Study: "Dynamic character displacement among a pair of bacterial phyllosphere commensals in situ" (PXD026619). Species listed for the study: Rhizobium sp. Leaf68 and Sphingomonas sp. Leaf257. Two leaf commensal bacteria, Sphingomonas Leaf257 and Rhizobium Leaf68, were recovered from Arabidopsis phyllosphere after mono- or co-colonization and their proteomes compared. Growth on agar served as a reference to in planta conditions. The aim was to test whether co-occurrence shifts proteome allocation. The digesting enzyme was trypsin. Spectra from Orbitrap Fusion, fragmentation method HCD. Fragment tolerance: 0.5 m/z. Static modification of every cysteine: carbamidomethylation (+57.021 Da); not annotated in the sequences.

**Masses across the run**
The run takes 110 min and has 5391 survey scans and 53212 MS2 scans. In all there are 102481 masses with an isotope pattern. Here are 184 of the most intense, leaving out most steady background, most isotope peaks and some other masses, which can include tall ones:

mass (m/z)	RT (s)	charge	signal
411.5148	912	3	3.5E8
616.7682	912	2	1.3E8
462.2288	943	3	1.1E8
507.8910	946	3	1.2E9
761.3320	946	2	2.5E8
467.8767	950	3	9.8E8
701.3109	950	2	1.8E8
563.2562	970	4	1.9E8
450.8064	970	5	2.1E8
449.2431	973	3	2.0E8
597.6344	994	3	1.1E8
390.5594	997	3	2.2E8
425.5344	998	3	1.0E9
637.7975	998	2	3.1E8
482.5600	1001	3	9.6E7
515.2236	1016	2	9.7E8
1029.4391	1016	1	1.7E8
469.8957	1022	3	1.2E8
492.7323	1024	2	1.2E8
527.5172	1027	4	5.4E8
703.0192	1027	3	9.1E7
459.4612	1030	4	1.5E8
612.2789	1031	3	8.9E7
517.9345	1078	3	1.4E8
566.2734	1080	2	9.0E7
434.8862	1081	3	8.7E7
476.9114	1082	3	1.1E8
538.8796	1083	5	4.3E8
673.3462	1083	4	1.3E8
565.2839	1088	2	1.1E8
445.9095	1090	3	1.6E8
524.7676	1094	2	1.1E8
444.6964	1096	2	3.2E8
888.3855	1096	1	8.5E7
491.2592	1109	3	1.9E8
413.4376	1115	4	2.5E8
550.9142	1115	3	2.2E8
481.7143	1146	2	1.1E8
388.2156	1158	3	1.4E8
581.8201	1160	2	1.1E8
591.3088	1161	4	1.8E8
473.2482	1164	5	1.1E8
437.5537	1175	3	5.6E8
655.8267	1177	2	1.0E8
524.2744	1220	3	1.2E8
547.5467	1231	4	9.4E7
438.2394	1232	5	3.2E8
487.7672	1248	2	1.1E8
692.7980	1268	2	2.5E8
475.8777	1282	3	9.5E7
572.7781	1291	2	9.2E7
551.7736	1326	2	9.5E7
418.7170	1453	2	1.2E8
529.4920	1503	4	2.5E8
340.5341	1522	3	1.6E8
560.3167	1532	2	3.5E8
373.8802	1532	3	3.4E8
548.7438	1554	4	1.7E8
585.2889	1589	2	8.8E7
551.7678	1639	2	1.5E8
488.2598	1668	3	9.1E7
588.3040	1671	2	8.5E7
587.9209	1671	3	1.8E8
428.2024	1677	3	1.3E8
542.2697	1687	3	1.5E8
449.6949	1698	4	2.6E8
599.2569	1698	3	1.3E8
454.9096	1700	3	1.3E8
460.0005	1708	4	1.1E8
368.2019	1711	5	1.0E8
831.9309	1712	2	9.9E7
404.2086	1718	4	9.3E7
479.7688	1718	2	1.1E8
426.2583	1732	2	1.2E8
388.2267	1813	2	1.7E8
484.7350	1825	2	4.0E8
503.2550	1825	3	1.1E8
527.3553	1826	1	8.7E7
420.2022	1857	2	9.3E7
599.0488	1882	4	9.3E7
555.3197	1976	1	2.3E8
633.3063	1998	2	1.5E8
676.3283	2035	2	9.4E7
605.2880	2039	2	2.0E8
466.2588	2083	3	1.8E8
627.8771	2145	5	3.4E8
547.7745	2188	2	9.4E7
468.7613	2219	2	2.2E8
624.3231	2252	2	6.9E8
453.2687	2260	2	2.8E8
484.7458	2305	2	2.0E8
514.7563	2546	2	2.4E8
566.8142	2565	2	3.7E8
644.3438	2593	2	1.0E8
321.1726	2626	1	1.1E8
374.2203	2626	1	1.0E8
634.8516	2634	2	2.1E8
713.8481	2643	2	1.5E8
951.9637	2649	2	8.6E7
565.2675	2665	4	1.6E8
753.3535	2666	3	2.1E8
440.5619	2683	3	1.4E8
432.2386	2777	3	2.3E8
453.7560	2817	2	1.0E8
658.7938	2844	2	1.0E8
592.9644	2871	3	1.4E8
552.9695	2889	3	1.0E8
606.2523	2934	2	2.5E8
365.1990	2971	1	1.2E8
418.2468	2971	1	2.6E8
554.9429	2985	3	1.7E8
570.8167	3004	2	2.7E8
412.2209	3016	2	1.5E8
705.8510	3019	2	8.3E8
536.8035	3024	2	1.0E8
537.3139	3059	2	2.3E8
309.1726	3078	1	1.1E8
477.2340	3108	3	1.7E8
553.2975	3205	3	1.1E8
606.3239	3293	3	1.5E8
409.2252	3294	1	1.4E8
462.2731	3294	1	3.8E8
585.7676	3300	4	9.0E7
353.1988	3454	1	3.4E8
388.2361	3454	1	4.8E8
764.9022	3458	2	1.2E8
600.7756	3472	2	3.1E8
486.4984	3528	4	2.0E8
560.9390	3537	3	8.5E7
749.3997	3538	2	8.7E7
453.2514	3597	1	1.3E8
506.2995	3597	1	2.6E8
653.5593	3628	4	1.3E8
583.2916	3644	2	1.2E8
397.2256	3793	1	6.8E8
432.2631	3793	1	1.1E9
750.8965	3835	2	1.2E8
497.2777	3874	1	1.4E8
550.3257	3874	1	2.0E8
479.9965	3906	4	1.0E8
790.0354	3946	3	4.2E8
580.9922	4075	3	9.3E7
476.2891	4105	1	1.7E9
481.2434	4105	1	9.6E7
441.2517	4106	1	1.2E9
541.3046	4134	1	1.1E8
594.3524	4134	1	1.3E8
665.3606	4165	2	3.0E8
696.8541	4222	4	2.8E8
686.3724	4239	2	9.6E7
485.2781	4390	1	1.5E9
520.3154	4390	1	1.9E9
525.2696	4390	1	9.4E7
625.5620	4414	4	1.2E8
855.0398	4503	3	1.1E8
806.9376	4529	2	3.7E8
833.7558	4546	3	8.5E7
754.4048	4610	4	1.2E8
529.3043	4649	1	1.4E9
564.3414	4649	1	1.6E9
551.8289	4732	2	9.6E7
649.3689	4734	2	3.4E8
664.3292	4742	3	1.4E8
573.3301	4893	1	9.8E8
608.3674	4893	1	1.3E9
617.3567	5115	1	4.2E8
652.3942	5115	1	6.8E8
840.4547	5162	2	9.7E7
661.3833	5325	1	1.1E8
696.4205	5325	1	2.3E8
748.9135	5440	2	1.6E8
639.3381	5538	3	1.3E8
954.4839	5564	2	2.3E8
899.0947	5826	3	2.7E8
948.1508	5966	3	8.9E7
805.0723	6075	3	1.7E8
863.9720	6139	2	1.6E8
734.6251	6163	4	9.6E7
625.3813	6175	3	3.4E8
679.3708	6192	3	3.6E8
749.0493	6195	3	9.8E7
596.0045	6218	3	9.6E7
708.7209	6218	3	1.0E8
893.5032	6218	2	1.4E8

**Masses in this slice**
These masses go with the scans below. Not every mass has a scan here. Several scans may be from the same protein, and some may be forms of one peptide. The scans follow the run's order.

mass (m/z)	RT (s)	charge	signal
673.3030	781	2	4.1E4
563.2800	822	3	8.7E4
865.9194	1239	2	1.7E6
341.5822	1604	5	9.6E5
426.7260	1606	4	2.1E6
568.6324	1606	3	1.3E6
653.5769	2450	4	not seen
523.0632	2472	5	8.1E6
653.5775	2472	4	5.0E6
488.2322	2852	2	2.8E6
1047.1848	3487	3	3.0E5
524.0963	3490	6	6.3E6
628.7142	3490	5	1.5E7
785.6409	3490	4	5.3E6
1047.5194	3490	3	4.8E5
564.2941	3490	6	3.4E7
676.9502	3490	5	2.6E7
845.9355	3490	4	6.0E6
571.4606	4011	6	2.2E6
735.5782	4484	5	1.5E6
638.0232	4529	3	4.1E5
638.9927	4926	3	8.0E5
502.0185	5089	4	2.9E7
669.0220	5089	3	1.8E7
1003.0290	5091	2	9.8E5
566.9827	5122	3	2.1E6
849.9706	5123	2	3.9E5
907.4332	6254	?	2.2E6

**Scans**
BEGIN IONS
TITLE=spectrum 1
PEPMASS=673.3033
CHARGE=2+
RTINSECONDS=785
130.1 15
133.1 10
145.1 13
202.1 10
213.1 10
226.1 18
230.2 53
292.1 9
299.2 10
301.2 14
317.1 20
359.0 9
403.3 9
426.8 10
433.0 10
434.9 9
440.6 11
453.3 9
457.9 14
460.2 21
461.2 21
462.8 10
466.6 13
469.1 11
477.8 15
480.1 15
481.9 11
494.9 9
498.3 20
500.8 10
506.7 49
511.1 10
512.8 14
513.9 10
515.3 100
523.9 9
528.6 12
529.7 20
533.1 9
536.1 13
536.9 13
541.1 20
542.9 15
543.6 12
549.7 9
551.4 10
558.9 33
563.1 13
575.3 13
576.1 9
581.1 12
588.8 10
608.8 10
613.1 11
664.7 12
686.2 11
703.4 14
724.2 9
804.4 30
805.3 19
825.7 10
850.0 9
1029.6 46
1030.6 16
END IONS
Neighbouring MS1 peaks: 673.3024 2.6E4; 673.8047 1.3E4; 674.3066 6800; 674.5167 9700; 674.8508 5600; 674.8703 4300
Fragment ions: 130.1 is y1-NH3; 202.1 is a2; 213.1 is b2-NH3; 230.2 is b2; 299.2 is b3-H2O; 317.1 is b3; 403.3 is y4; 460.2 is y5; 515.3 is y10(2+); 558.9 is y11(2+); 575.3 is y6; 703.4 is y7; 804.4 is y8; 805.3 is y8 iso1; 1029.6 is y10; 1030.6 is y10 iso1
Top candidate: NDSPQTQDGQGAK
Reliability: confident, 99%
Alternative assignments: none
From: DUF2171 domain-containing protein (N4G62_02225, A0ABU5LLP1, Sphingomonas sanguinis)

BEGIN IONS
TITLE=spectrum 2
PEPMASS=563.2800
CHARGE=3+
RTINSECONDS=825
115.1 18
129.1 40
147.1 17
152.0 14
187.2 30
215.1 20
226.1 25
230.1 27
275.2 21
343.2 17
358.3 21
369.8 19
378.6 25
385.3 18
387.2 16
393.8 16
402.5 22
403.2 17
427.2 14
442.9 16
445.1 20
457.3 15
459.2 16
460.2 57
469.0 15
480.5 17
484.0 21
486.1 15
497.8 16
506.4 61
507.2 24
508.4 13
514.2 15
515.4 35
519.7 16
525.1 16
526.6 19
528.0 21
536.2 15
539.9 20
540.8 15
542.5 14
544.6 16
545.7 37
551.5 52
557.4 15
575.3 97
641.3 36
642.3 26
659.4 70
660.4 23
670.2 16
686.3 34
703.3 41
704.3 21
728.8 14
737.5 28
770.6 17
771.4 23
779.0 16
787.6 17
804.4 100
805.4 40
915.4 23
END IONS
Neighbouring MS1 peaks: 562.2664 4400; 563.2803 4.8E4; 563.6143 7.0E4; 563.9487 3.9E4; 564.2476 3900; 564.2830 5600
Against scan 1, this peptide measures about 342.23 Da heavier. The peaks in common include that scan's y4, y5, y6, y7, y8 and y10(2+). Moved by the same mass: scan 1's b3 to 659.4 (b6 here).
Fragment ions: 129.1 is y1-H2O; 147.1 is y1; 187.2 is a2; 215.1 is b2; 275.2 is y3; 343.2 is b3; 385.3 is y4-H2O; 403.2 is y4; 442.9 is b8(2+); 457.3 is b4; 460.2 is y5; 515.4 is y10(2+); 575.3 is y6; 641.3 is b6-H2O; 659.4 is b6; 660.4 is b6 iso1; 686.3 is y7-NH3; 703.3 is y7; 704.3 is y7 iso1; 737.5 is y14(2+); 771.4 is b15(2+); 804.4 is y8; 805.4 is y8 iso1
Top candidate: LTKNDSPQTQDGQGAK
Reliability: confident, 99%
Alternative assignments: none
From: DUF2171 domain-containing protein (N4G62_02225, A0ABU5LLP1, Sphingomonas sanguinis)

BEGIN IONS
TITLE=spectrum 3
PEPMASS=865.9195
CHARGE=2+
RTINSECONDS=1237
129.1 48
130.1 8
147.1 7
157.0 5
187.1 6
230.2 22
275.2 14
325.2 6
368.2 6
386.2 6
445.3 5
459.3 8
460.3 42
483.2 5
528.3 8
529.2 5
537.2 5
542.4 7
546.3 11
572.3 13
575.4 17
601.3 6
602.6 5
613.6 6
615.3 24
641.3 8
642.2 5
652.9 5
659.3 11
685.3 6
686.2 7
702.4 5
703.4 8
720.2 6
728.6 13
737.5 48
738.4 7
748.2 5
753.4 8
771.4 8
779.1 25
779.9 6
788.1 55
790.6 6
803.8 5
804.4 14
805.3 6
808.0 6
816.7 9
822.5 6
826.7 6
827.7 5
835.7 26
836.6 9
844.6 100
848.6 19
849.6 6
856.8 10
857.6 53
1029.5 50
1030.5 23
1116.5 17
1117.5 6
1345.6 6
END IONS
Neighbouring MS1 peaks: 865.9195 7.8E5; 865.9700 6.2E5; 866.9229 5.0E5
Relative to scan 2, the neutral mass is about 43.01 Da heavier. Recurring here: scan 2's y1, y3, y5, y6, y7, y8 and y14(2+). Shifted by that mass: that scan's b6 to 702.4.
Fragment ions: 129.1 is a1; 147.1 is y1; 157.0 is b1; 230.2 is a2; 275.2 is y3; 368.2 is b3-H2O; 460.3 is y5; 483.2 is b4-NH3; 575.4 is y6; 615.3 is b5; 702.4 is b6; 703.4 is y7; 737.5 is y14(2+); 771.4 is a7; 779.1 is y15-H2O(2+); 788.1 is y15(2+); 804.4 is y8; 805.3 is y8 iso1; 856.8 is precursor-H2O(2+); 1029.5 is y10; 1030.5 is y10 iso1; 1116.5 is y11; 1117.5 is y11 iso1; 1345.6 is y13
Top candidate: [Carbamyl]-LTKNDSPQTQDGQGAK
Reliability: probable, 85%
Alternative assignments: other [unlikely, 15%]
From: DUF2171 domain-containing protein (N4G62_02225, A0ABU5LLP1, Sphingomonas sanguinis)

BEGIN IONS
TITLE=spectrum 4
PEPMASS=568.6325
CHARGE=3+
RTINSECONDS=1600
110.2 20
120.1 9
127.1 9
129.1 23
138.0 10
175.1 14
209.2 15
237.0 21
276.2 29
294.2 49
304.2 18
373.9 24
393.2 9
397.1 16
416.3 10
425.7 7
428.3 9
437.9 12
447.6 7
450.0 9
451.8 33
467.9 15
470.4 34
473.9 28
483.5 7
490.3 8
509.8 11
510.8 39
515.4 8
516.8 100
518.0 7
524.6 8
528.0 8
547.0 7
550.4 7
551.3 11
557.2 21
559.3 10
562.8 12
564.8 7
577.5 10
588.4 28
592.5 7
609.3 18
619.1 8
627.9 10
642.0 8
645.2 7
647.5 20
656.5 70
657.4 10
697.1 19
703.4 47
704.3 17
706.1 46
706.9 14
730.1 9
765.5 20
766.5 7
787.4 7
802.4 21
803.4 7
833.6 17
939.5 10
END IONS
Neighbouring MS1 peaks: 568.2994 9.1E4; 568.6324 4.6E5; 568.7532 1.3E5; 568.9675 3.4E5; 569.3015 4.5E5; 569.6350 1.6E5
Fragment ions: 110.2 is H immonium; 129.1 is a2 or y1-H2O; 276.2 is b3-H2O or b6(2+); 294.2 is b3; 393.2 is b4; 416.3 is y3; 451.8 is b9(2+); 470.4 is y8(2+); 516.8 is y14(3+); 528.0 is y9(2+); 551.3 is b6; 559.3 is b11(2+); 562.8 is precursor-H2O(3+); 577.5 is y10(2+); 588.4 is y5; 627.9 is y11(2+); 656.5 is y12(2+); 703.4 is y6; 704.3 is y6 iso1; 706.1 is y13(2+); 765.5 is b8 or y14-H2O(2+); 802.4 is y7; 803.4 is y7 iso1; 939.5 is y8
Top candidate: GVHVGTVDHVDGDRIK
Reliability: confident, 99%
Alternative assignments: none
From: DUF2171 domain-containing protein (N4G62_02225, A0ABU5LLP1, Sphingomonas sanguinis)

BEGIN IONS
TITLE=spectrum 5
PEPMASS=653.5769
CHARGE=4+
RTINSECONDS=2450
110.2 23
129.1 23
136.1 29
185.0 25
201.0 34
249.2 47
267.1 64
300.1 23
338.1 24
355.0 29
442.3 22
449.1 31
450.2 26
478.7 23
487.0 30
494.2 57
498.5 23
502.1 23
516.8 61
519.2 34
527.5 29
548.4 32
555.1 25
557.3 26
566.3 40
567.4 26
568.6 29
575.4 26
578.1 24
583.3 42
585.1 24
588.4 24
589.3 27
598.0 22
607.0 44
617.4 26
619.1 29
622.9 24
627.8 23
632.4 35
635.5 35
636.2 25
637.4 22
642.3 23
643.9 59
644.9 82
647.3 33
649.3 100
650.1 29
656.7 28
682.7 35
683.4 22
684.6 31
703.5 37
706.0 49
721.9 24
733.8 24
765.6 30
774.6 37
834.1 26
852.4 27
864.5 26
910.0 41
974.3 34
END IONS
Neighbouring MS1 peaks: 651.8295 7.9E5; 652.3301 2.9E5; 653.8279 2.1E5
Compared with scan 4, this peptide measures about 907.40 Da heavier. The peaks in common include that scan's y5, y6, y12(2+), y13(2+) and y14(3+).
Fragment ions: 110.2 is H immonium; 129.1 is y1-H2O; 267.1 is b2; 338.1 is b3; 516.8 is y14(3+); 566.3 is b5; 588.4 is y5; 607.0 is y17(3+); 649.3 is precursor-H2O(4+); 656.7 is y12(2+); 703.5 is y6; 706.0 is y13(2+); 774.6 is y14(2+); 852.4 is y16(2+); 910.0 is y17(2+); 974.3 is y19(2+)
Top candidate: EHAEVVGADGVHVGTVDHVDGDRIK
Reliability: confident, 99%
Alternative assignments: none
From: DUF2171 domain-containing protein (N4G62_02225, A0ABU5LLP1, Sphingomonas sanguinis)

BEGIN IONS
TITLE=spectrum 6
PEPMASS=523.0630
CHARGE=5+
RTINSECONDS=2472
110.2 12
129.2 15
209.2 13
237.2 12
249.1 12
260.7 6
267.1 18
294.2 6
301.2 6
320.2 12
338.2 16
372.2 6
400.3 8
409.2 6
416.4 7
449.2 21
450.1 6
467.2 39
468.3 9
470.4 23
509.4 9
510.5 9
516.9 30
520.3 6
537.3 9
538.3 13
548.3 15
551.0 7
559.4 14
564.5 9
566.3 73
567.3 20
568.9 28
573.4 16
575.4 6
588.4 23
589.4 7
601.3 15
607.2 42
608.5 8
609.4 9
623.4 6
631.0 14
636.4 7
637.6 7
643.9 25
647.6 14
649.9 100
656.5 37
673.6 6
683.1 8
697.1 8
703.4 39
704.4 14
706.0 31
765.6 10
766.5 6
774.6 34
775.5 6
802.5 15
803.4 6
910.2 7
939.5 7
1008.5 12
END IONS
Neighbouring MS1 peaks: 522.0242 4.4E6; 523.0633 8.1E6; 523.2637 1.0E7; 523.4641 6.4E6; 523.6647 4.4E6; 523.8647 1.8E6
Same neutral mass as scan 5, in a different charge state and at about the same time. Recurring here: scan 5's y5, y6, y12(2+), y13(2+), y14(2+), y14(3+), y17(2+) and y17(3+).
Fragment ions: 110.2 is H immonium; 129.2 is y1-H2O; 249.1 is b2-H2O; 267.1 is b2; 320.2 is b3-H2O; 338.2 is b3; 416.4 is y3; 449.2 is b4-H2O; 450.1 is b4-H2O iso1; 467.2 is b4; 468.3 is b4 iso1; 470.4 is y8(2+); 516.9 is y14(3+); 538.3 is a5; 548.3 is b5-H2O; 566.3 is b5; 567.3 is b5 iso1; 588.4 is y5; 589.4 is y5 iso1; 601.3 is b12(2+); 607.2 is y17(3+); 649.9 is y19(3+); 656.5 is y12(2+); 703.4 is y6; 706.0 is y13(2+); 765.6 is y14-H2O(2+); 774.6 is y14(2+); 802.5 is y7; 803.4 is y7 iso1; 910.2 is y17(2+); 939.5 is y8
Top candidate: EHAEVVGADGVHVGTVDHVDGDRIK
Reliability: confident, 99%
Alternative assignments: none
From: DUF2171 domain-containing protein (N4G62_02225, A0ABU5LLP1, Sphingomonas sanguinis)

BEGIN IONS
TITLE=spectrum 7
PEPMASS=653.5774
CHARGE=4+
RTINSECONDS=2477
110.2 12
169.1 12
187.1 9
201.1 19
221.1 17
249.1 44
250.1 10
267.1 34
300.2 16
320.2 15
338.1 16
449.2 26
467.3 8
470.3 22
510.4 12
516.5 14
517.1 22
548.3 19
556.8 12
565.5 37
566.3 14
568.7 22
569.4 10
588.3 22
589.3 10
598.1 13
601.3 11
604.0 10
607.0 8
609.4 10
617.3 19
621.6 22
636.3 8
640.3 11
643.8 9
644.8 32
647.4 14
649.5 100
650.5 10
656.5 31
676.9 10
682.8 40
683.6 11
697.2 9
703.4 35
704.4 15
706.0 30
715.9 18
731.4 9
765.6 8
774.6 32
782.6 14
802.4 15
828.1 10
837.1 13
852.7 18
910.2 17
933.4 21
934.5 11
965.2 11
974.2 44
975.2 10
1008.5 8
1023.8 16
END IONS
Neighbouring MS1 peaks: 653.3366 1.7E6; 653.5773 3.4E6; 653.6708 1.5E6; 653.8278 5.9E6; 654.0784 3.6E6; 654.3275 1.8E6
Same neutral mass as scan 6, at another charge and at about the same time. Shared peaks include scan 6's y5, y6, y7, y8(2+), y12(2+), y13(2+), y14(2+) and y17(2+).
Fragment ions: 110.2 is H immonium; 249.1 is b2-H2O; 267.1 is b2; 320.2 is b3-H2O; 338.1 is b3; 449.2 is b4-H2O; 467.3 is b4; 470.3 is y8(2+); 548.3 is b5-H2O; 588.3 is y5; 589.3 is y5 iso1; 649.5 is precursor-H2O(4+); 656.5 is y12(2+); 682.8 is y20(3+); 703.4 is y6; 706.0 is y13(2+); 715.9 is y21(3+); 774.6 is y14(2+); 782.6 is y23(3+); 802.4 is y7; 828.1 is b17-H2O(2+) or y24(3+); 837.1 is b17(2+); 852.7 is y16(2+); 910.2 is y17(2+); 974.2 is y19(2+); 1023.8 is y20(2+)
Top candidate: EHAEVVGADGVHVGTVDHVDGDRIK
Reliability: confident, 99%
Alternative assignments: none
From: DUF2171 domain-containing protein (N4G62_02225, A0ABU5LLP1, Sphingomonas sanguinis)

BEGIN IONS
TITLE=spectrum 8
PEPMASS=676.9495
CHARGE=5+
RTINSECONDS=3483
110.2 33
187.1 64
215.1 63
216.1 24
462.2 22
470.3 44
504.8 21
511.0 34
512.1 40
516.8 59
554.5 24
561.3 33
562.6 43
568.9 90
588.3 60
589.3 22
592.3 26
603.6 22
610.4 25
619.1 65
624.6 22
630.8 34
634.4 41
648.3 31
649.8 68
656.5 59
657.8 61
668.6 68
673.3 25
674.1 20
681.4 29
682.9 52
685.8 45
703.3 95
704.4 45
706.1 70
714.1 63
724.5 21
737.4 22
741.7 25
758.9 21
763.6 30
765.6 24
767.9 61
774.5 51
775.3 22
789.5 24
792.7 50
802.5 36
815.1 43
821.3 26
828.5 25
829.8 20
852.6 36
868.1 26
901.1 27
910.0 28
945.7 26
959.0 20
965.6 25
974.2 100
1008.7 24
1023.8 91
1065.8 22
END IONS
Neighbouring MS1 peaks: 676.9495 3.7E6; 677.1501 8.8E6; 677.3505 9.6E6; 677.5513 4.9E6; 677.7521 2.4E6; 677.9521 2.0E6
Compared with scan 7, this peptide measures about 769.43 Da heavier. Shared peaks include scan 7's y12(2+), y13(2+), y14(2+), y16(2+), y17(2+), y19(2+), y20(2+) and y20(3+).
Fragment ions: 110.2 is H immonium; 187.1 is a2; 215.1 is b2; 554.5 is b10(2+); 568.9 is y16(3+); 588.3 is y5; 589.3 is y5 iso1; 619.1 is b11(2+); 630.8 is y18(3+); 649.8 is y19(3+); 656.5 is y12(2+); 657.8 is b19(3+); 668.6 is b12(2+); 673.3 is precursor-H2O(5+); 682.9 is y20(3+); 703.3 is y6; 704.4 is y6 iso1; 706.1 is y13(2+); 758.9 is y22(3+); 774.5 is y14(2+); 802.5 is y7; 815.1 is b24(3+); 852.6 is y16(2+); 868.1 is b17(2+); 901.1 is y17-H2O(2+); 910.0 is y17(2+); 945.7 is y18(2+); 974.2 is y19(2+); 1023.8 is y20(2+)
Top candidate: VDVSQIKEHAEVVGADGVHVGTVDHVDGDRIK
Reliability: confident, 99%
Alternative assignments: none
From: DUF2171 domain-containing protein (N4G62_02225, A0ABU5LLP1, Sphingomonas sanguinis)

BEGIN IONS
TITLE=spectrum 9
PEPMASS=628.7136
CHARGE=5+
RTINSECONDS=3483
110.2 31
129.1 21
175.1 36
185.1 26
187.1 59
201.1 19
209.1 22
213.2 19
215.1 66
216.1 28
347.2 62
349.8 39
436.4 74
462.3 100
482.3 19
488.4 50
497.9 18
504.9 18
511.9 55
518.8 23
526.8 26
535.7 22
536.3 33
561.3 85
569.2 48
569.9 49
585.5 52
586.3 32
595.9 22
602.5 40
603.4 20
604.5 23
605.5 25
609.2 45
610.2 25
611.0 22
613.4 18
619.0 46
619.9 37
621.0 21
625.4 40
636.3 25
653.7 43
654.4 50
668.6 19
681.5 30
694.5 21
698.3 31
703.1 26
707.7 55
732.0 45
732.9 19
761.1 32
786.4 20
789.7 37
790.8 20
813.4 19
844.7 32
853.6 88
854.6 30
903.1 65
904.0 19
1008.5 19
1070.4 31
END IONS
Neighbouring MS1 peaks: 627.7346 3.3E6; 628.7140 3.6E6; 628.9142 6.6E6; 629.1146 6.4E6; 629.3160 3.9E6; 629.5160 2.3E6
Relative to scan 8, the neutral mass is about 241.18 Da lighter. Recurring here: that scan's b2, b11(2+) and b12(2+). Shifted by that mass, divided by the ion's charge: that scan's y5 to 347.2 (y3 here), y6 to 462.3 (y4 here), y7 to 561.3 (y5 here), y12(2+) to 535.7 (y10(2+) here), y13(2+) to 585.5 (y11(2+) here).
Fragment ions: 110.2 is H immonium; 175.1 is y1; 187.1 is a2; 201.1 is b4(2+); 215.1 is b2; 347.2 is y3; 349.8 is y6(2+); 462.3 is y4; 518.8 is b9(2+); 526.8 is y15(3+) or y10-H2O(2+); 535.7 is y10(2+); 561.3 is y5; 585.5 is y11(2+); 602.5 is y18(3+); 619.0 is b11(2+); 625.4 is precursor-H2O(5+); 668.6 is b12(2+); 698.3 is y6; 732.0 is y14(2+); 789.7 is y15(2+); 813.4 is y7; 853.6 is y17(2+); 903.1 is y18(2+); 1070.4 is y10
Top candidate: VDVSQIKEHAEVVGADGVHVGTVDHVDGDR
Reliability: confident, 99%
Alternative assignments: none
From: DUF2171 domain-containing protein (N4G62_02225, A0ABU5LLP1, Sphingomonas sanguinis)

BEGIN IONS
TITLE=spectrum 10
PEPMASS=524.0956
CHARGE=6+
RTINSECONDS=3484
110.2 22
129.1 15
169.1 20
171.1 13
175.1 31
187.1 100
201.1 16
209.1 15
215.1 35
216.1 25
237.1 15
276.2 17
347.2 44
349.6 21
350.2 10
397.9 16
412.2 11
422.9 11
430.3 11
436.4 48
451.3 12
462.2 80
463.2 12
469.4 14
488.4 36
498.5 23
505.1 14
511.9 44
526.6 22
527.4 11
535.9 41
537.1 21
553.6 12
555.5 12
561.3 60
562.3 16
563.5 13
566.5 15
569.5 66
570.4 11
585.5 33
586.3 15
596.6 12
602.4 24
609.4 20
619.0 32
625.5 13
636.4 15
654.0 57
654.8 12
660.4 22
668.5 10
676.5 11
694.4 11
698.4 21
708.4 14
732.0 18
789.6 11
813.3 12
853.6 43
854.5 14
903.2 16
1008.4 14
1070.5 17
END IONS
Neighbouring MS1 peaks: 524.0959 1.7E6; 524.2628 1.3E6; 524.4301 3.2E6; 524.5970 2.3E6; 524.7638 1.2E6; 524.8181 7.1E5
The same neutral mass as scan 9, at another charge and at about the same time. Shared peaks include scan 9's y7, y10, y10(2+), y11(2+), y14(2+), y15(2+), y17(2+) and y18(2+).
Fragment ions: 110.2 is H immonium; 175.1 is y1; 187.1 is a2; 215.1 is b2; 347.2 is y3; 462.2 is y4; 463.2 is y4 iso1; 535.9 is y10(2+); 561.3 is y5; 562.3 is y5 iso1; 569.5 is y17(3+); 585.5 is y11(2+); 619.0 is b11(2+); 654.0 is y12(2+); 668.5 is b12(2+); 698.4 is y6; 732.0 is y14(2+); 789.6 is y15(2+); 813.3 is y7; 853.6 is y17(2+); 903.2 is y18(2+); 1070.5 is y10
Top candidate: VDVSQIKEHAEVVGADGVHVGTVDHVDGDR
Reliability: confident, 99%
Alternative assignments: none
From: DUF2171 domain-containing protein (N4G62_02225, A0ABU5LLP1, Sphingomonas sanguinis)

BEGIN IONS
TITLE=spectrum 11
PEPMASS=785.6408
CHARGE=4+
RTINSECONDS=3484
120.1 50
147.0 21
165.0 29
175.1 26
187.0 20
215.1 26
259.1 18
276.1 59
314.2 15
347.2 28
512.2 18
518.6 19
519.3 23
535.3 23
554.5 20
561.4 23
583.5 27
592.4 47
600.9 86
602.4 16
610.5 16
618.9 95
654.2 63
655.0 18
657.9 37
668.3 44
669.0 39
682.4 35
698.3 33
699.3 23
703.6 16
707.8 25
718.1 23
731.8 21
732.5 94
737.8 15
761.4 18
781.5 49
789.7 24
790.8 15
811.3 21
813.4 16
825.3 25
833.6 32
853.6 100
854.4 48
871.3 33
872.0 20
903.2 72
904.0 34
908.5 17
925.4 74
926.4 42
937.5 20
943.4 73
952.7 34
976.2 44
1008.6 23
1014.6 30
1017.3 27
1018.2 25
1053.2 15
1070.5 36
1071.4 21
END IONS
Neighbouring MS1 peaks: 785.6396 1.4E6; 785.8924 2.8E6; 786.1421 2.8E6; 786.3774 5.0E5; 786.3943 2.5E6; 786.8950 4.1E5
The same neutral mass as scan 9, in a different charge state and at about the same time. Shared peaks include that scan's y3, y5, y6, y7, y10, y15(2+), y17(2+) and y18(2+).
Fragment ions: 175.1 is y1; 187.0 is a2; 215.1 is b2; 314.2 is b3; 347.2 is y3; 512.2 is b5-NH3; 554.5 is b10(2+); 561.4 is y5; 618.9 is b11(2+); 657.9 is b19(3+); 668.3 is b12(2+); 698.3 is y6; 703.6 is y13(2+); 718.1 is b13(2+); 789.7 is y15(2+); 813.4 is y7; 825.3 is y16(2+); 833.6 is y24(3+); 853.6 is y17(2+); 871.3 is y25(3+); 903.2 is y18(2+); 952.7 is y19(2+); 976.2 is y28(3+); 1017.3 is y20(2+); 1070.5 is y10; 1071.4 is y10 iso1
Top candidate: VDVSQIKEHAEVVGADGVHVGTVDHVDGDR
Reliability: confident, 99%
Alternative assignments: none
From: DUF2171 domain-containing protein (N4G62_02225, A0ABU5LLP1, Sphingomonas sanguinis)

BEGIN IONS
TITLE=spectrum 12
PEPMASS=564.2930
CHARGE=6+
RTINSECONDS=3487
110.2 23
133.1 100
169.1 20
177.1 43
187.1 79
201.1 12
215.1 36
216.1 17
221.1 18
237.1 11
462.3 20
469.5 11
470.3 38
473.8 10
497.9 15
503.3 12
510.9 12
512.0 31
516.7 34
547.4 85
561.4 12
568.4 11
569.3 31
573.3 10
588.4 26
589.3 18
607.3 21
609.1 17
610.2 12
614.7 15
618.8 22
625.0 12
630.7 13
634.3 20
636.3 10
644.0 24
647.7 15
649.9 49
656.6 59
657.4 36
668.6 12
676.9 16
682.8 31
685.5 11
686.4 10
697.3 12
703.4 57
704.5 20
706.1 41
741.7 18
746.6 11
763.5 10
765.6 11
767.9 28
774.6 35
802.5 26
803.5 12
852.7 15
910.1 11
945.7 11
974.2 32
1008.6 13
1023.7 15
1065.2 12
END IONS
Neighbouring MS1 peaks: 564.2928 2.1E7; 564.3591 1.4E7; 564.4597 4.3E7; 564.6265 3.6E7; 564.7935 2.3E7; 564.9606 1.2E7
The same neutral mass as scan 8, in a different charge state and at about the same time. Recurring here: that scan's y14(2+), y16(2+), y17(2+), y18(2+), y19(2+), y19(3+), y20(2+) and y20(3+).
Fragment ions: 110.2 is H immonium; 187.1 is a2; 215.1 is b2; 470.3 is y8(2+); 561.4 is precursor-H2O(6+); 588.4 is y5; 607.3 is y17(3+); 649.9 is y19(3+); 656.6 is y12(2+); 668.6 is b12(2+); 682.8 is y20(3+); 703.4 is y6; 704.5 is y6 iso1; 706.1 is y13(2+); 746.6 is b14(2+); 774.6 is y14(2+); 802.5 is y7; 803.5 is y7 iso1; 852.7 is y16(2+); 910.1 is y17(2+); 945.7 is y18(2+); 974.2 is y19(2+); 1008.6 is a9; 1023.7 is y20(2+)
Top candidate: VDVSQIKEHAEVVGADGVHVGTVDHVDGDRIK
Reliability: probable, 90%
Alternative assignments: none
From: DUF2171 domain-containing protein (N4G62_02225, A0ABU5LLP1, Sphingomonas sanguinis)

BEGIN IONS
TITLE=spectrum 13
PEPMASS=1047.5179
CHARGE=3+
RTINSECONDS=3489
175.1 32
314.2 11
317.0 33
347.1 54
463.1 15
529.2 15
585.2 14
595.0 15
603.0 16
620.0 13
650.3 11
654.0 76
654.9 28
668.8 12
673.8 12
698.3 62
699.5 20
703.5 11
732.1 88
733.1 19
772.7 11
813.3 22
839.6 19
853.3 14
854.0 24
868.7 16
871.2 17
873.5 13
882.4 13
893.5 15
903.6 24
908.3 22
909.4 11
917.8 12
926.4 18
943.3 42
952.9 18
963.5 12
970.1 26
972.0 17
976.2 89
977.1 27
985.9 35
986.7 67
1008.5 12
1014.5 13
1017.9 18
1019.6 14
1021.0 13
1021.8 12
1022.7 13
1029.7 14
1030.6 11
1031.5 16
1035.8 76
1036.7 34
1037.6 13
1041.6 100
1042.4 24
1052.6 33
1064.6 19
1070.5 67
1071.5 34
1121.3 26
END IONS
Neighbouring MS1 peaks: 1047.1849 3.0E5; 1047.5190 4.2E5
Fragment ions: 175.1 is y1; 314.2 is b3; 347.1 is y3; 529.2 is b5; 654.0 is y12(2+); 698.3 is y6; 699.5 is y6 iso1; 703.5 is y13(2+); 732.1 is y14(2+); 813.3 is y7; 839.6 is b16(2+); 853.3 is y17(2+); 917.8 is b18(2+); 976.2 is y28(3+); 985.9 is b19(2+); 1014.5 is y29(3+); 1035.8 is b20(2+); 1041.6 is precursor-H2O(3+); 1052.6 is y21(2+); 1070.5 is y10; 1071.5 is y10 iso1; 1121.3 is y22(2+)
Top candidate: VDVSQIKEHAEVVGADGVHVGTVDHVDGDR with an M+1 precursor
Reliability: probable, 85%
Alternative assignments: other [unlikely, 15%]
From: DUF2171 domain-containing protein (N4G62_02225, A0ABU5LLP1, Sphingomonas sanguinis)

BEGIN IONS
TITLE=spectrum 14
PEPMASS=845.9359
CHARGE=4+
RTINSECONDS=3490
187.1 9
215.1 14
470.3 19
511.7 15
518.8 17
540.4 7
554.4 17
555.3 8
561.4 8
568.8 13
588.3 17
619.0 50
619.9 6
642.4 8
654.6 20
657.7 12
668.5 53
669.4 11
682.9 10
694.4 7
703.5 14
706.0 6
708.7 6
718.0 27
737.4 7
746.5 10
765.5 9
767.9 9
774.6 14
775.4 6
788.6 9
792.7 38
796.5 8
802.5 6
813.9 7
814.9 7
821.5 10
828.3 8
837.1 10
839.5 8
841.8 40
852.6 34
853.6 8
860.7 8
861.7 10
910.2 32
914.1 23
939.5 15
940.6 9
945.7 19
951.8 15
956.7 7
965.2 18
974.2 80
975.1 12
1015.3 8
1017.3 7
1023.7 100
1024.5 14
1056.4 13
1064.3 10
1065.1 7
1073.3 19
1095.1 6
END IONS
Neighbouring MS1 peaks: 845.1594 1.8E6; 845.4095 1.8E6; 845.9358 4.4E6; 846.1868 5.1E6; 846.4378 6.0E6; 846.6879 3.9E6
Same neutral mass as scan 12, in a different charge state and at about the same time. Recurring here: that scan's y13(2+), y14(2+), y16(2+), y17(2+), y18(2+), y19(2+), y20(2+) and y20(3+).
Fragment ions: 187.1 is a2; 215.1 is b2; 470.3 is y8(2+); 518.8 is b9(2+); 554.4 is b10(2+); 588.3 is y5; 619.0 is b11(2+); 642.4 is b6; 668.5 is b12(2+); 682.9 is y20(3+); 703.5 is y6; 706.0 is y13(2+); 718.0 is b13(2+); 746.5 is b14(2+); 774.6 is y14(2+); 802.5 is y7; 828.3 is y24(3+); 839.5 is b16(2+); 841.8 is precursor-H2O(4+); 852.6 is y16(2+); 860.7 is b25(3+); 910.2 is y17(2+); 914.1 is y26(3+); 939.5 is y8; 940.6 is y8 iso1; 945.7 is y18(2+); 951.8 is y27(3+); 965.2 is y19-H2O(2+); 974.2 is y19(2+); 1023.7 is y20(2+); 1056.4 is y30(3+); 1064.3 is b21(2+) or y21-H2O(2+); 1073.3 is y21(2+)
Top candidate: VDVSQIKEHAEVVGADGVHVGTVDHVDGDRIK
Reliability: confident, 99%
Alternative assignments: none
From: DUF2171 domain-containing protein (N4G62_02225, A0ABU5LLP1, Sphingomonas sanguinis)

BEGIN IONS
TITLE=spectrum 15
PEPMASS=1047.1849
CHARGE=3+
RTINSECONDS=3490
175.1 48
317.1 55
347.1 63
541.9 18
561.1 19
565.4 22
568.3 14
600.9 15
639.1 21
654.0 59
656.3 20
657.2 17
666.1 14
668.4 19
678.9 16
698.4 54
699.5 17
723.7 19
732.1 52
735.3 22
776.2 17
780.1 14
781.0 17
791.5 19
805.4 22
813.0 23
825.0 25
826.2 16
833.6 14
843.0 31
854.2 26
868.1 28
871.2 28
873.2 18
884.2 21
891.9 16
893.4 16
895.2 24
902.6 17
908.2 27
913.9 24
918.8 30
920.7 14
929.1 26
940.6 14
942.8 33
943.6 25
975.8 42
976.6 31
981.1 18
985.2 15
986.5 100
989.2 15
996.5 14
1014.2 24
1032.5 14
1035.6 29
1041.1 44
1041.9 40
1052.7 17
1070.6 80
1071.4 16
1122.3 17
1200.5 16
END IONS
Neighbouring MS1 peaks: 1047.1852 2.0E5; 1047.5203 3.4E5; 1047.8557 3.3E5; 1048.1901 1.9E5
Same neutral mass as scan 11, in a different charge state and at about the same time. The peaks in common include that scan's y1, y3, y5, y6, y10, y16(2+), y24(3+) and y28(3+).
Fragment ions: 175.1 is y1; 347.1 is y3; 561.1 is y5; 654.0 is y12(2+); 668.4 is b12(2+); 698.4 is y6; 699.5 is y6 iso1; 732.1 is y14(2+); 825.0 is y16(2+); 833.6 is y24(3+); 868.1 is b17(2+); 913.9 is y26(3+); 975.8 is y28(3+); 986.5 is b19(2+); 996.5 is y9-NH3; 1035.6 is b20(2+); 1041.1 is precursor-H2O(3+); 1052.7 is y21(2+); 1070.6 is y10; 1071.4 is y10 iso1
Top candidate: VDVSQIKEHAEVVGADGVHVGTVDHVDGDR
Reliability: probable, 90%
Alternative assignments: none
From: DUF2171 domain-containing protein (N4G62_02225, A0ABU5LLP1, Sphingomonas sanguinis)

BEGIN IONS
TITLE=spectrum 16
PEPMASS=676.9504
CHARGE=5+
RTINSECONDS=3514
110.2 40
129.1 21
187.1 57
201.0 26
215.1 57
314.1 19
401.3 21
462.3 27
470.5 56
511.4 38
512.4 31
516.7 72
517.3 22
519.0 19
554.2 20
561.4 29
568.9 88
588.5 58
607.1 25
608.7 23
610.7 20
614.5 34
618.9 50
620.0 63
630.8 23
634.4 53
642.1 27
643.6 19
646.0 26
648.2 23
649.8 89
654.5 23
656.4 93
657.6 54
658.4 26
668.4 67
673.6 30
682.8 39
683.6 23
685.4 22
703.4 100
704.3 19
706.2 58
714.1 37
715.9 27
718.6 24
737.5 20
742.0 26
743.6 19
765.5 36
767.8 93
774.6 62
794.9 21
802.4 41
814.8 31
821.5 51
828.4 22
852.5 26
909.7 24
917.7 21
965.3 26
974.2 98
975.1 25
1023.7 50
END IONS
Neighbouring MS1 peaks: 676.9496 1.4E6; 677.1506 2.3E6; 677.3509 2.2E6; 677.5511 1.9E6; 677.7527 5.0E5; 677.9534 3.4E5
The same neutral mass as scan 14, at another charge and at about the same time. Shared peaks include scan 14's y7, y8(2+), y14(2+), y16(2+), y19(2+), y20(2+), y20(3+) and y24(3+).
Fragment ions: 110.2 is H immonium; 129.1 is y1-H2O; 187.1 is a2; 215.1 is b2; 314.1 is b3; 401.3 is b4; 470.5 is y8(2+); 519.0 is b9(2+); 568.9 is y16(3+); 588.5 is y5; 607.1 is y17(3+); 618.9 is b11(2+); 630.8 is y18(3+); 649.8 is y19(3+); 656.4 is y12(2+); 668.4 is b12(2+); 673.6 is precursor-H2O(5+); 682.8 is y20(3+); 685.4 is y6-H2O; 703.4 is y6; 704.3 is y6 iso1; 715.9 is y21(3+); 743.6 is b22(3+); 774.6 is y14(2+); 802.4 is y7; 828.4 is y24(3+); 852.5 is y16(2+); 917.7 is b18(2+); 965.3 is y19-H2O(2+); 974.2 is y19(2+); 1023.7 is y20(2+)
Top candidate: VDVSQIKEHAEVVGADGVHVGTVDHVDGDRIK
Reliability: confident, 99%
Alternative assignments: none
From: DUF2171 domain-containing protein (N4G62_02225, A0ABU5LLP1, Sphingomonas sanguinis)

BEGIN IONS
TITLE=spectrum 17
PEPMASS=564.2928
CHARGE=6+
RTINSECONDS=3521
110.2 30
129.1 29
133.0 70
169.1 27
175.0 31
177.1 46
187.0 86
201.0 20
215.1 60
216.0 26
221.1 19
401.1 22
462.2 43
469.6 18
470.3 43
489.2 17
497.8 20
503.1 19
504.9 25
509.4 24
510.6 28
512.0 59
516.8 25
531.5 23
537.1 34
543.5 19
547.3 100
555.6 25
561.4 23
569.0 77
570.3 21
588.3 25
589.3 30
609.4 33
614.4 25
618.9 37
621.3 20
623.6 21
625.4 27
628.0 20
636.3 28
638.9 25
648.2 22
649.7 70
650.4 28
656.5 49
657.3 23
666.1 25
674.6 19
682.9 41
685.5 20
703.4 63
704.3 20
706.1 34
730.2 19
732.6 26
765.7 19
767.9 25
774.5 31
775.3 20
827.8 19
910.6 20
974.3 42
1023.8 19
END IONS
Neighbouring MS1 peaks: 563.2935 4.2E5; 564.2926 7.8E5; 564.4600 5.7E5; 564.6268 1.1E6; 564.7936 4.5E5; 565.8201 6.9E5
Same precursor as scan 12. The peaks in common include scan 12's y8(2+), y12(2+), y13(2+), y14(2+), y19(2+), y19(3+), y20(2+) and y20(3+).
Fragment ions: 110.2 is H immonium; 129.1 is y1-H2O; 187.0 is a2; 215.1 is b2; 401.1 is b4; 470.3 is y8(2+); 531.5 is y4; 561.4 is precursor-H2O(6+); 569.0 is y16(3+); 570.3 is y5-H2O; 588.3 is y5; 614.4 is a6; 618.9 is b11(2+); 628.0 is y11(2+); 649.7 is y19(3+); 656.5 is y12(2+); 682.9 is y20(3+); 703.4 is y6; 704.3 is y6 iso1; 706.1 is y13(2+); 774.5 is y14(2+); 974.3 is y19(2+); 1023.8 is y20(2+)
Top candidate: VDVSQIKEHAEVVGADGVHVGTVDHVDGDRIK
Reliability: confident, 99%
Alternative assignments: none
From: DUF2171 domain-containing protein (N4G62_02225, A0ABU5LLP1, Sphingomonas sanguinis)

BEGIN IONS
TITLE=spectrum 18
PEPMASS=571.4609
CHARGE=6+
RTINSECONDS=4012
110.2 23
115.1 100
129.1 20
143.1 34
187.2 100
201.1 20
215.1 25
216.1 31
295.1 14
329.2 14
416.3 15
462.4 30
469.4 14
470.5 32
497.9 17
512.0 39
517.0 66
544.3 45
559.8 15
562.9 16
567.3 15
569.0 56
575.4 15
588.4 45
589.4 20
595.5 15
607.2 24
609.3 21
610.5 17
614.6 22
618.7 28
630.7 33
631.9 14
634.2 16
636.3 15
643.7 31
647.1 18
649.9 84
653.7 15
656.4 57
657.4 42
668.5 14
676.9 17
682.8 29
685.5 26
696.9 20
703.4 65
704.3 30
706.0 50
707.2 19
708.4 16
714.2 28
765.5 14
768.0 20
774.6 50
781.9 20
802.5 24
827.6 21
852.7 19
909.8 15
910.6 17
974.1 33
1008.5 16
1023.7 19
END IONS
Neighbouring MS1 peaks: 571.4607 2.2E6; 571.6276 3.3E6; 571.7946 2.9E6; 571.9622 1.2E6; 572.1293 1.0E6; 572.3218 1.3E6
Fragment ions: -
Top candidate: unidentified

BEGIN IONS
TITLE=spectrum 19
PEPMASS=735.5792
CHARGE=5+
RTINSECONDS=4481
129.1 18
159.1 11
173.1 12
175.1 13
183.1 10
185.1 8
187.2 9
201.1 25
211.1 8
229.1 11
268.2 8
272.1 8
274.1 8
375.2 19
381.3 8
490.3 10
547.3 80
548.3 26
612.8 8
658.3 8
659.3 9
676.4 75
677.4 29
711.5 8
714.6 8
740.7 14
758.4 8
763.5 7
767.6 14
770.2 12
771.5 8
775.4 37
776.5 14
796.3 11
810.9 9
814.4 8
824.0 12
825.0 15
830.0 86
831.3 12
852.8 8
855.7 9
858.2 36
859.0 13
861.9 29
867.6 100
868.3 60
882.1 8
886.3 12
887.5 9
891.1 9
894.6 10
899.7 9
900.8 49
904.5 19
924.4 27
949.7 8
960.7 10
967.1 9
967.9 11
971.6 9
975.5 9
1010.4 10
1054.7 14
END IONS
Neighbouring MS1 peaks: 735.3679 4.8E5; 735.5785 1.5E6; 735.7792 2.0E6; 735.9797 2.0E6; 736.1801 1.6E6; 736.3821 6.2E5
Fragment ions: 175.1 is y1; 187.2 is a2; 229.1 is b4(2+); 274.1 is y2 or y5(2+); 375.2 is y3; 490.3 is y4; 547.3 is y5; 548.3 is y5 iso1; 659.3 is b6; 676.4 is y6; 677.4 is y6 iso1; 758.4 is y7-NH3; 771.5 is b15(2+); 775.4 is y7; 776.5 is y7 iso1; 830.0 is b23(3+); 867.6 is b24(3+); 900.8 is b25(3+); 904.5 is y8; 975.5 is y9
Top candidate: LTKNDSPQTQDGQGAKHHYLPLGLVAEVEGDTVR
Reliability: probable, 90%
Alternative assignments: none
From: DUF2171 domain-containing protein (N4G62_02225, A0ABU5LLP1, Sphingomonas sanguinis)

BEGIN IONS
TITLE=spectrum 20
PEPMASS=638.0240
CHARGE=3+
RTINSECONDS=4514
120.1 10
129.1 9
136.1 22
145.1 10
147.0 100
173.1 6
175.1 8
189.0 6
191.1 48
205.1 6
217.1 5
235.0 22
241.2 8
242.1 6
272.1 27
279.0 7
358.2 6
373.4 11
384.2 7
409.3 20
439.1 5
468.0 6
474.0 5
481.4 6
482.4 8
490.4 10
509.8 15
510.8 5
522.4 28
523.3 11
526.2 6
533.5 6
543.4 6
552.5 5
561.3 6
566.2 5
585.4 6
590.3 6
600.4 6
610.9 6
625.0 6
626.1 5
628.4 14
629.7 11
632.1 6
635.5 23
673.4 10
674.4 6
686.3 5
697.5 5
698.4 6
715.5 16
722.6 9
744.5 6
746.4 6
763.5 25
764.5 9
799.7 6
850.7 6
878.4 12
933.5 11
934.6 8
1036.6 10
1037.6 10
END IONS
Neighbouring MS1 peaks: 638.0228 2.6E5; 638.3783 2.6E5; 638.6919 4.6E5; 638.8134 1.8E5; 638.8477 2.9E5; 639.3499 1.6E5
Fragment ions: 120.1 is F immonium; 136.1 is Y immonium; 175.1 is y1; 205.1 is y3(2+); 241.2 is b5(2+); 272.1 is y2; 358.2 is b7(2+); 384.2 is b4; 409.3 is y3; 490.4 is b9(2+); 522.4 is y4; 523.3 is y4 iso1; 600.4 is a6; 628.4 is b6; 635.5 is y5; 697.5 is b7-H2O; 698.4 is b7-NH3; 715.5 is b7; 763.5 is y6; 764.5 is y6 iso1; 878.4 is b8; 933.5 is y8; 934.6 is y8 iso1; 1036.6 is b10
Top candidate: GRVAPFSYTGLQILHPR
Reliability: confident, 99%
Alternative assignments: none
From: Nucleotidyltransferase family protein (N4G62_06195, A0ABU5LNX2, Sphingomonas sanguinis)

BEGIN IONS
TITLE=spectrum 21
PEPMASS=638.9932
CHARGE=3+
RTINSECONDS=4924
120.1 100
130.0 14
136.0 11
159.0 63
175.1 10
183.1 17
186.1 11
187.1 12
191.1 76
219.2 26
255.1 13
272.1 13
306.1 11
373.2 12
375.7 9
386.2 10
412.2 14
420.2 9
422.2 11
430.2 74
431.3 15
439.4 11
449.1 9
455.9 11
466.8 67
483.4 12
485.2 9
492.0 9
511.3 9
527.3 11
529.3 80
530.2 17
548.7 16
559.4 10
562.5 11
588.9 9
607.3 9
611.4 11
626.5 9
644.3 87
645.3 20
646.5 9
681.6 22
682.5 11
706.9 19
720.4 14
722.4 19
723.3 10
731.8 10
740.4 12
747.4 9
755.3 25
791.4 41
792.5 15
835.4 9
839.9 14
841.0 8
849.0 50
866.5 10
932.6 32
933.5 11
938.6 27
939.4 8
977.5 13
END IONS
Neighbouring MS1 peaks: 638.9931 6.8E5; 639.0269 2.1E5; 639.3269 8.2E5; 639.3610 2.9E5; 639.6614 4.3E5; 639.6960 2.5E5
Fragment ions: 120.1 is F immonium; 159.0 is W immonium; 175.1 is y1; 187.1 is y3(2+); 191.1 is a2; 219.2 is b2; 272.1 is y2; 373.2 is y3; 386.2 is b4-H2O; 430.2 is y4; 431.3 is y4 iso1; 511.3 is y5-H2O; 529.3 is y5; 530.2 is y5 iso1; 644.3 is y6; 645.3 is y6 iso1; 706.9 is y12(2+); 740.4 is a7; 791.4 is y7; 792.5 is y7 iso1; 849.0 is y15(2+); 938.6 is b9; 939.4 is b9 iso1; 977.5 is y8
Top candidate: AFGQVHQGLWFDVGTPR
Reliability: confident, 99%
Alternative assignments: none
From: a variant or close relative of Nucleotidyltransferase family protein (N4G62_06195, A0ABU5LNX2, Sphingomonas sanguinis)

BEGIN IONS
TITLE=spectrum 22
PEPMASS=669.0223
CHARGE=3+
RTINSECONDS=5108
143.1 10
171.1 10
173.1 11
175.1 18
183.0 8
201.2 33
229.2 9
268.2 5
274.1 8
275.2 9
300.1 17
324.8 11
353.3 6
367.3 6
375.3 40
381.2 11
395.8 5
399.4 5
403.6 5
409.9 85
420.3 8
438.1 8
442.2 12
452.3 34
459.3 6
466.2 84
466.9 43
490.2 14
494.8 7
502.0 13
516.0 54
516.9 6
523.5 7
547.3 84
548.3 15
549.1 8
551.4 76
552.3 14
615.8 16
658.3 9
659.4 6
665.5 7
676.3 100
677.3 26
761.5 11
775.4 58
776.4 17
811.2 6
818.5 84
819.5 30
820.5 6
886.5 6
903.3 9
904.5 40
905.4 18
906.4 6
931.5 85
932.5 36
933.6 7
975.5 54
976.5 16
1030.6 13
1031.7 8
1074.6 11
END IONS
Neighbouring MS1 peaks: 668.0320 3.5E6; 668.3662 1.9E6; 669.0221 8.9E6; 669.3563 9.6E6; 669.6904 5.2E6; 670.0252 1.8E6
Relative to scan 19, the neutral mass is about 1668.81 Da lighter. Shared peaks include that scan's y1, y3, y4, y5, y6, y7, y8 and y9.
Fragment ions: 175.1 is y1; 274.1 is y2 or y5(2+); 275.2 is b2; 324.8 is b5(2+); 375.3 is y3; 381.2 is b6(2+); 409.9 is b7(2+); 420.3 is b3-H2O; 438.1 is b3; 466.2 is b8(2+); 490.2 is y4; 516.0 is b9(2+); 547.3 is y5; 548.3 is y5 iso1; 551.4 is b10(2+) or b4; 615.8 is b11(2+); 658.3 is y6-H2O; 665.5 is b12(2+); 676.3 is y6; 677.3 is y6 iso1; 761.5 is b6; 775.4 is y7; 776.4 is y7 iso1; 818.5 is b7; 819.5 is b7 iso1; 886.5 is y8-H2O; 904.5 is y8; 905.4 is y8 iso1; 931.5 is b8; 932.5 is b8 iso1; 975.5 is y9; 976.5 is y9 iso1; 1030.6 is b9; 1031.7 is b9 iso1; 1074.6 is y10
Top candidate: HHYLPLGLVAEVEGDTVR
Reliability: confident, 99%
Alternative assignments: none
From: DUF2171 domain-containing protein (N4G62_02225, A0ABU5LLP1, Sphingomonas sanguinis)

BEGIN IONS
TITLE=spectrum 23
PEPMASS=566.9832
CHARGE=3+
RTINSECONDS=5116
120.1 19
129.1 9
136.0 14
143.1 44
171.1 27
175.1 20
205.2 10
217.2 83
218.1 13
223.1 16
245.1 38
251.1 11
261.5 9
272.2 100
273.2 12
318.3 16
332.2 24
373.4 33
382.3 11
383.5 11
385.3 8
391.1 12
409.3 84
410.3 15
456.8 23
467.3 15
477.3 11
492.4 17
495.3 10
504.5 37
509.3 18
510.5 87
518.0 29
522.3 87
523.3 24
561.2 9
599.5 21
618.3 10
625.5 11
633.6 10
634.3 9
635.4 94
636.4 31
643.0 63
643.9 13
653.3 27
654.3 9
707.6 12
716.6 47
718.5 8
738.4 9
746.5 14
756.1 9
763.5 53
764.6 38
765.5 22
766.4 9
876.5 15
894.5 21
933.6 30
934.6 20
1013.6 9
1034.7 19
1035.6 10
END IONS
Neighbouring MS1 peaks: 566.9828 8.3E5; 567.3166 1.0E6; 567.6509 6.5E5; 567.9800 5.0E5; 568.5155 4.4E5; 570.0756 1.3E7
Against scan 20, the neutral mass is about 213.12 Da lighter. Shared peaks include scan 20's y1, y2, y3, y3(2+), y4, y5, y6 and y8. Shifted by that mass: scan 20's b4 to 171.1 (b2 here).
Fragment ions: 120.1 is F immonium; 136.0 is Y immonium; 143.1 is a2; 171.1 is b2; 175.1 is y1; 205.2 is y3(2+); 272.2 is y2; 318.3 is y5(2+); 382.3 is y6(2+); 409.3 is y3; 410.3 is y3 iso1; 467.3 is y8(2+); 510.5 is y13(3+); 518.0 is y9(2+); 522.3 is y4; 523.3 is y4 iso1; 561.2 is precursor-H2O(3+); 599.5 is y10(2+); 635.4 is y5; 636.4 is y5 iso1; 643.0 is y11(2+); 716.6 is y12(2+); 746.5 is y6-NH3; 756.1 is y13-H2O(2+); 763.5 is y6; 876.5 is y7; 933.6 is y8; 934.6 is y8 iso1; 1034.7 is y9; 1035.6 is y9 iso1
Top candidate: VAPFSYTGLQILHPR
Reliability: confident, 99%
Alternative assignments: none
From: Nucleotidyltransferase family protein (N4G62_06195, A0ABU5LNX2, Sphingomonas sanguinis)

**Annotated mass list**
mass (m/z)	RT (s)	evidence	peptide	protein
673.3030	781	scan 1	NDSPQTQDGQGAK	DUF2171 domain-containing protein (A0ABU5LLP1)
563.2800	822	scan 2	LTKNDSPQTQDGQGAK	DUF2171 domain-containing protein (A0ABU5LLP1)
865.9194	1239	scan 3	[Carbamyl]-LTKNDSPQTQDGQGAK	DUF2171 domain-containing protein (A0ABU5LLP1)
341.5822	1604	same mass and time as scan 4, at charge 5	GVHVGTVDHVDGDRIK	DUF2171 domain-containing protein (A0ABU5LLP1)
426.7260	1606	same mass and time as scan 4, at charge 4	GVHVGTVDHVDGDRIK	DUF2171 domain-containing protein (A0ABU5LLP1)
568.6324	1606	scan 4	GVHVGTVDHVDGDRIK	DUF2171 domain-containing protein (A0ABU5LLP1)
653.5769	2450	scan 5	EHAEVVGADGVHVGTVDHVDGDRIK	DUF2171 domain-containing protein (A0ABU5LLP1)
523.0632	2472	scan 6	EHAEVVGADGVHVGTVDHVDGDRIK	DUF2171 domain-containing protein (A0ABU5LLP1)
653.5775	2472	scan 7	EHAEVVGADGVHVGTVDHVDGDRIK	DUF2171 domain-containing protein (A0ABU5LLP1)
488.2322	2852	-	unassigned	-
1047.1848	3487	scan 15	VDVSQIKEHAEVVGADGVHVGTVDHVDGDR	DUF2171 domain-containing protein (A0ABU5LLP1)
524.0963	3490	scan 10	VDVSQIKEHAEVVGADGVHVGTVDHVDGDR	DUF2171 domain-containing protein (A0ABU5LLP1)
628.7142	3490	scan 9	VDVSQIKEHAEVVGADGVHVGTVDHVDGDR	DUF2171 domain-containing protein (A0ABU5LLP1)
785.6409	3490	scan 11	VDVSQIKEHAEVVGADGVHVGTVDHVDGDR	DUF2171 domain-containing protein (A0ABU5LLP1)
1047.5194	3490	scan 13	VDVSQIKEHAEVVGADGVHVGTVDHVDGDR with an M+1 precursor	DUF2171 domain-containing protein (A0ABU5LLP1)
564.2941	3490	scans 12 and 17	VDVSQIKEHAEVVGADGVHVGTVDHVDGDRIK	DUF2171 domain-containing protein (A0ABU5LLP1)
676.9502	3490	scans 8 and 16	VDVSQIKEHAEVVGADGVHVGTVDHVDGDRIK	DUF2171 domain-containing protein (A0ABU5LLP1)
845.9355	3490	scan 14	VDVSQIKEHAEVVGADGVHVGTVDHVDGDRIK	DUF2171 domain-containing protein (A0ABU5LLP1)
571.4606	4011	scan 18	unassigned	-
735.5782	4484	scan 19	LTKNDSPQTQDGQGAKHHYLPLGLVAEVEGDTVR	DUF2171 domain-containing protein (A0ABU5LLP1)
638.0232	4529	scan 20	GRVAPFSYTGLQILHPR	Nucleotidyltransferase family protein (A0ABU5LNX2)
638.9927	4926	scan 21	AFGQVHQGLWFDVGTPR	a variant or close relative of Nucleotidyltransferase family protein (A0ABU5LNX2)
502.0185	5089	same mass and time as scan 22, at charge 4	HHYLPLGLVAEVEGDTVR	DUF2171 domain-containing protein (A0ABU5LLP1)
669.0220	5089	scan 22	HHYLPLGLVAEVEGDTVR	DUF2171 domain-containing protein (A0ABU5LLP1)
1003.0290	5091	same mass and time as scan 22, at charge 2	HHYLPLGLVAEVEGDTVR	DUF2171 domain-containing protein (A0ABU5LLP1)
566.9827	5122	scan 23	VAPFSYTGLQILHPR	Nucleotidyltransferase family protein (A0ABU5LNX2)
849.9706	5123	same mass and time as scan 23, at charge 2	VAPFSYTGLQILHPR	Nucleotidyltransferase family protein (A0ABU5LNX2)
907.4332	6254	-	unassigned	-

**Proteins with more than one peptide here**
- Scans 1, 2, 3, 4, 5, 6, 7, 8, 9, 10, 11, 12, 13, 14, 15, 16, 17, 19 and 22: 8 peptides of DUF2171 domain-containing protein (N4G62_02225, A0ABU5LLP1, Sphingomonas sanguinis). These scans cover residues 2-67 of its 83 residues.
- Scans 20, 21 and 23: 3 peptides of Nucleotidyltransferase family protein (N4G62_06195, A0ABU5LNX2, Sphingomonas sanguinis) or of its close relatives.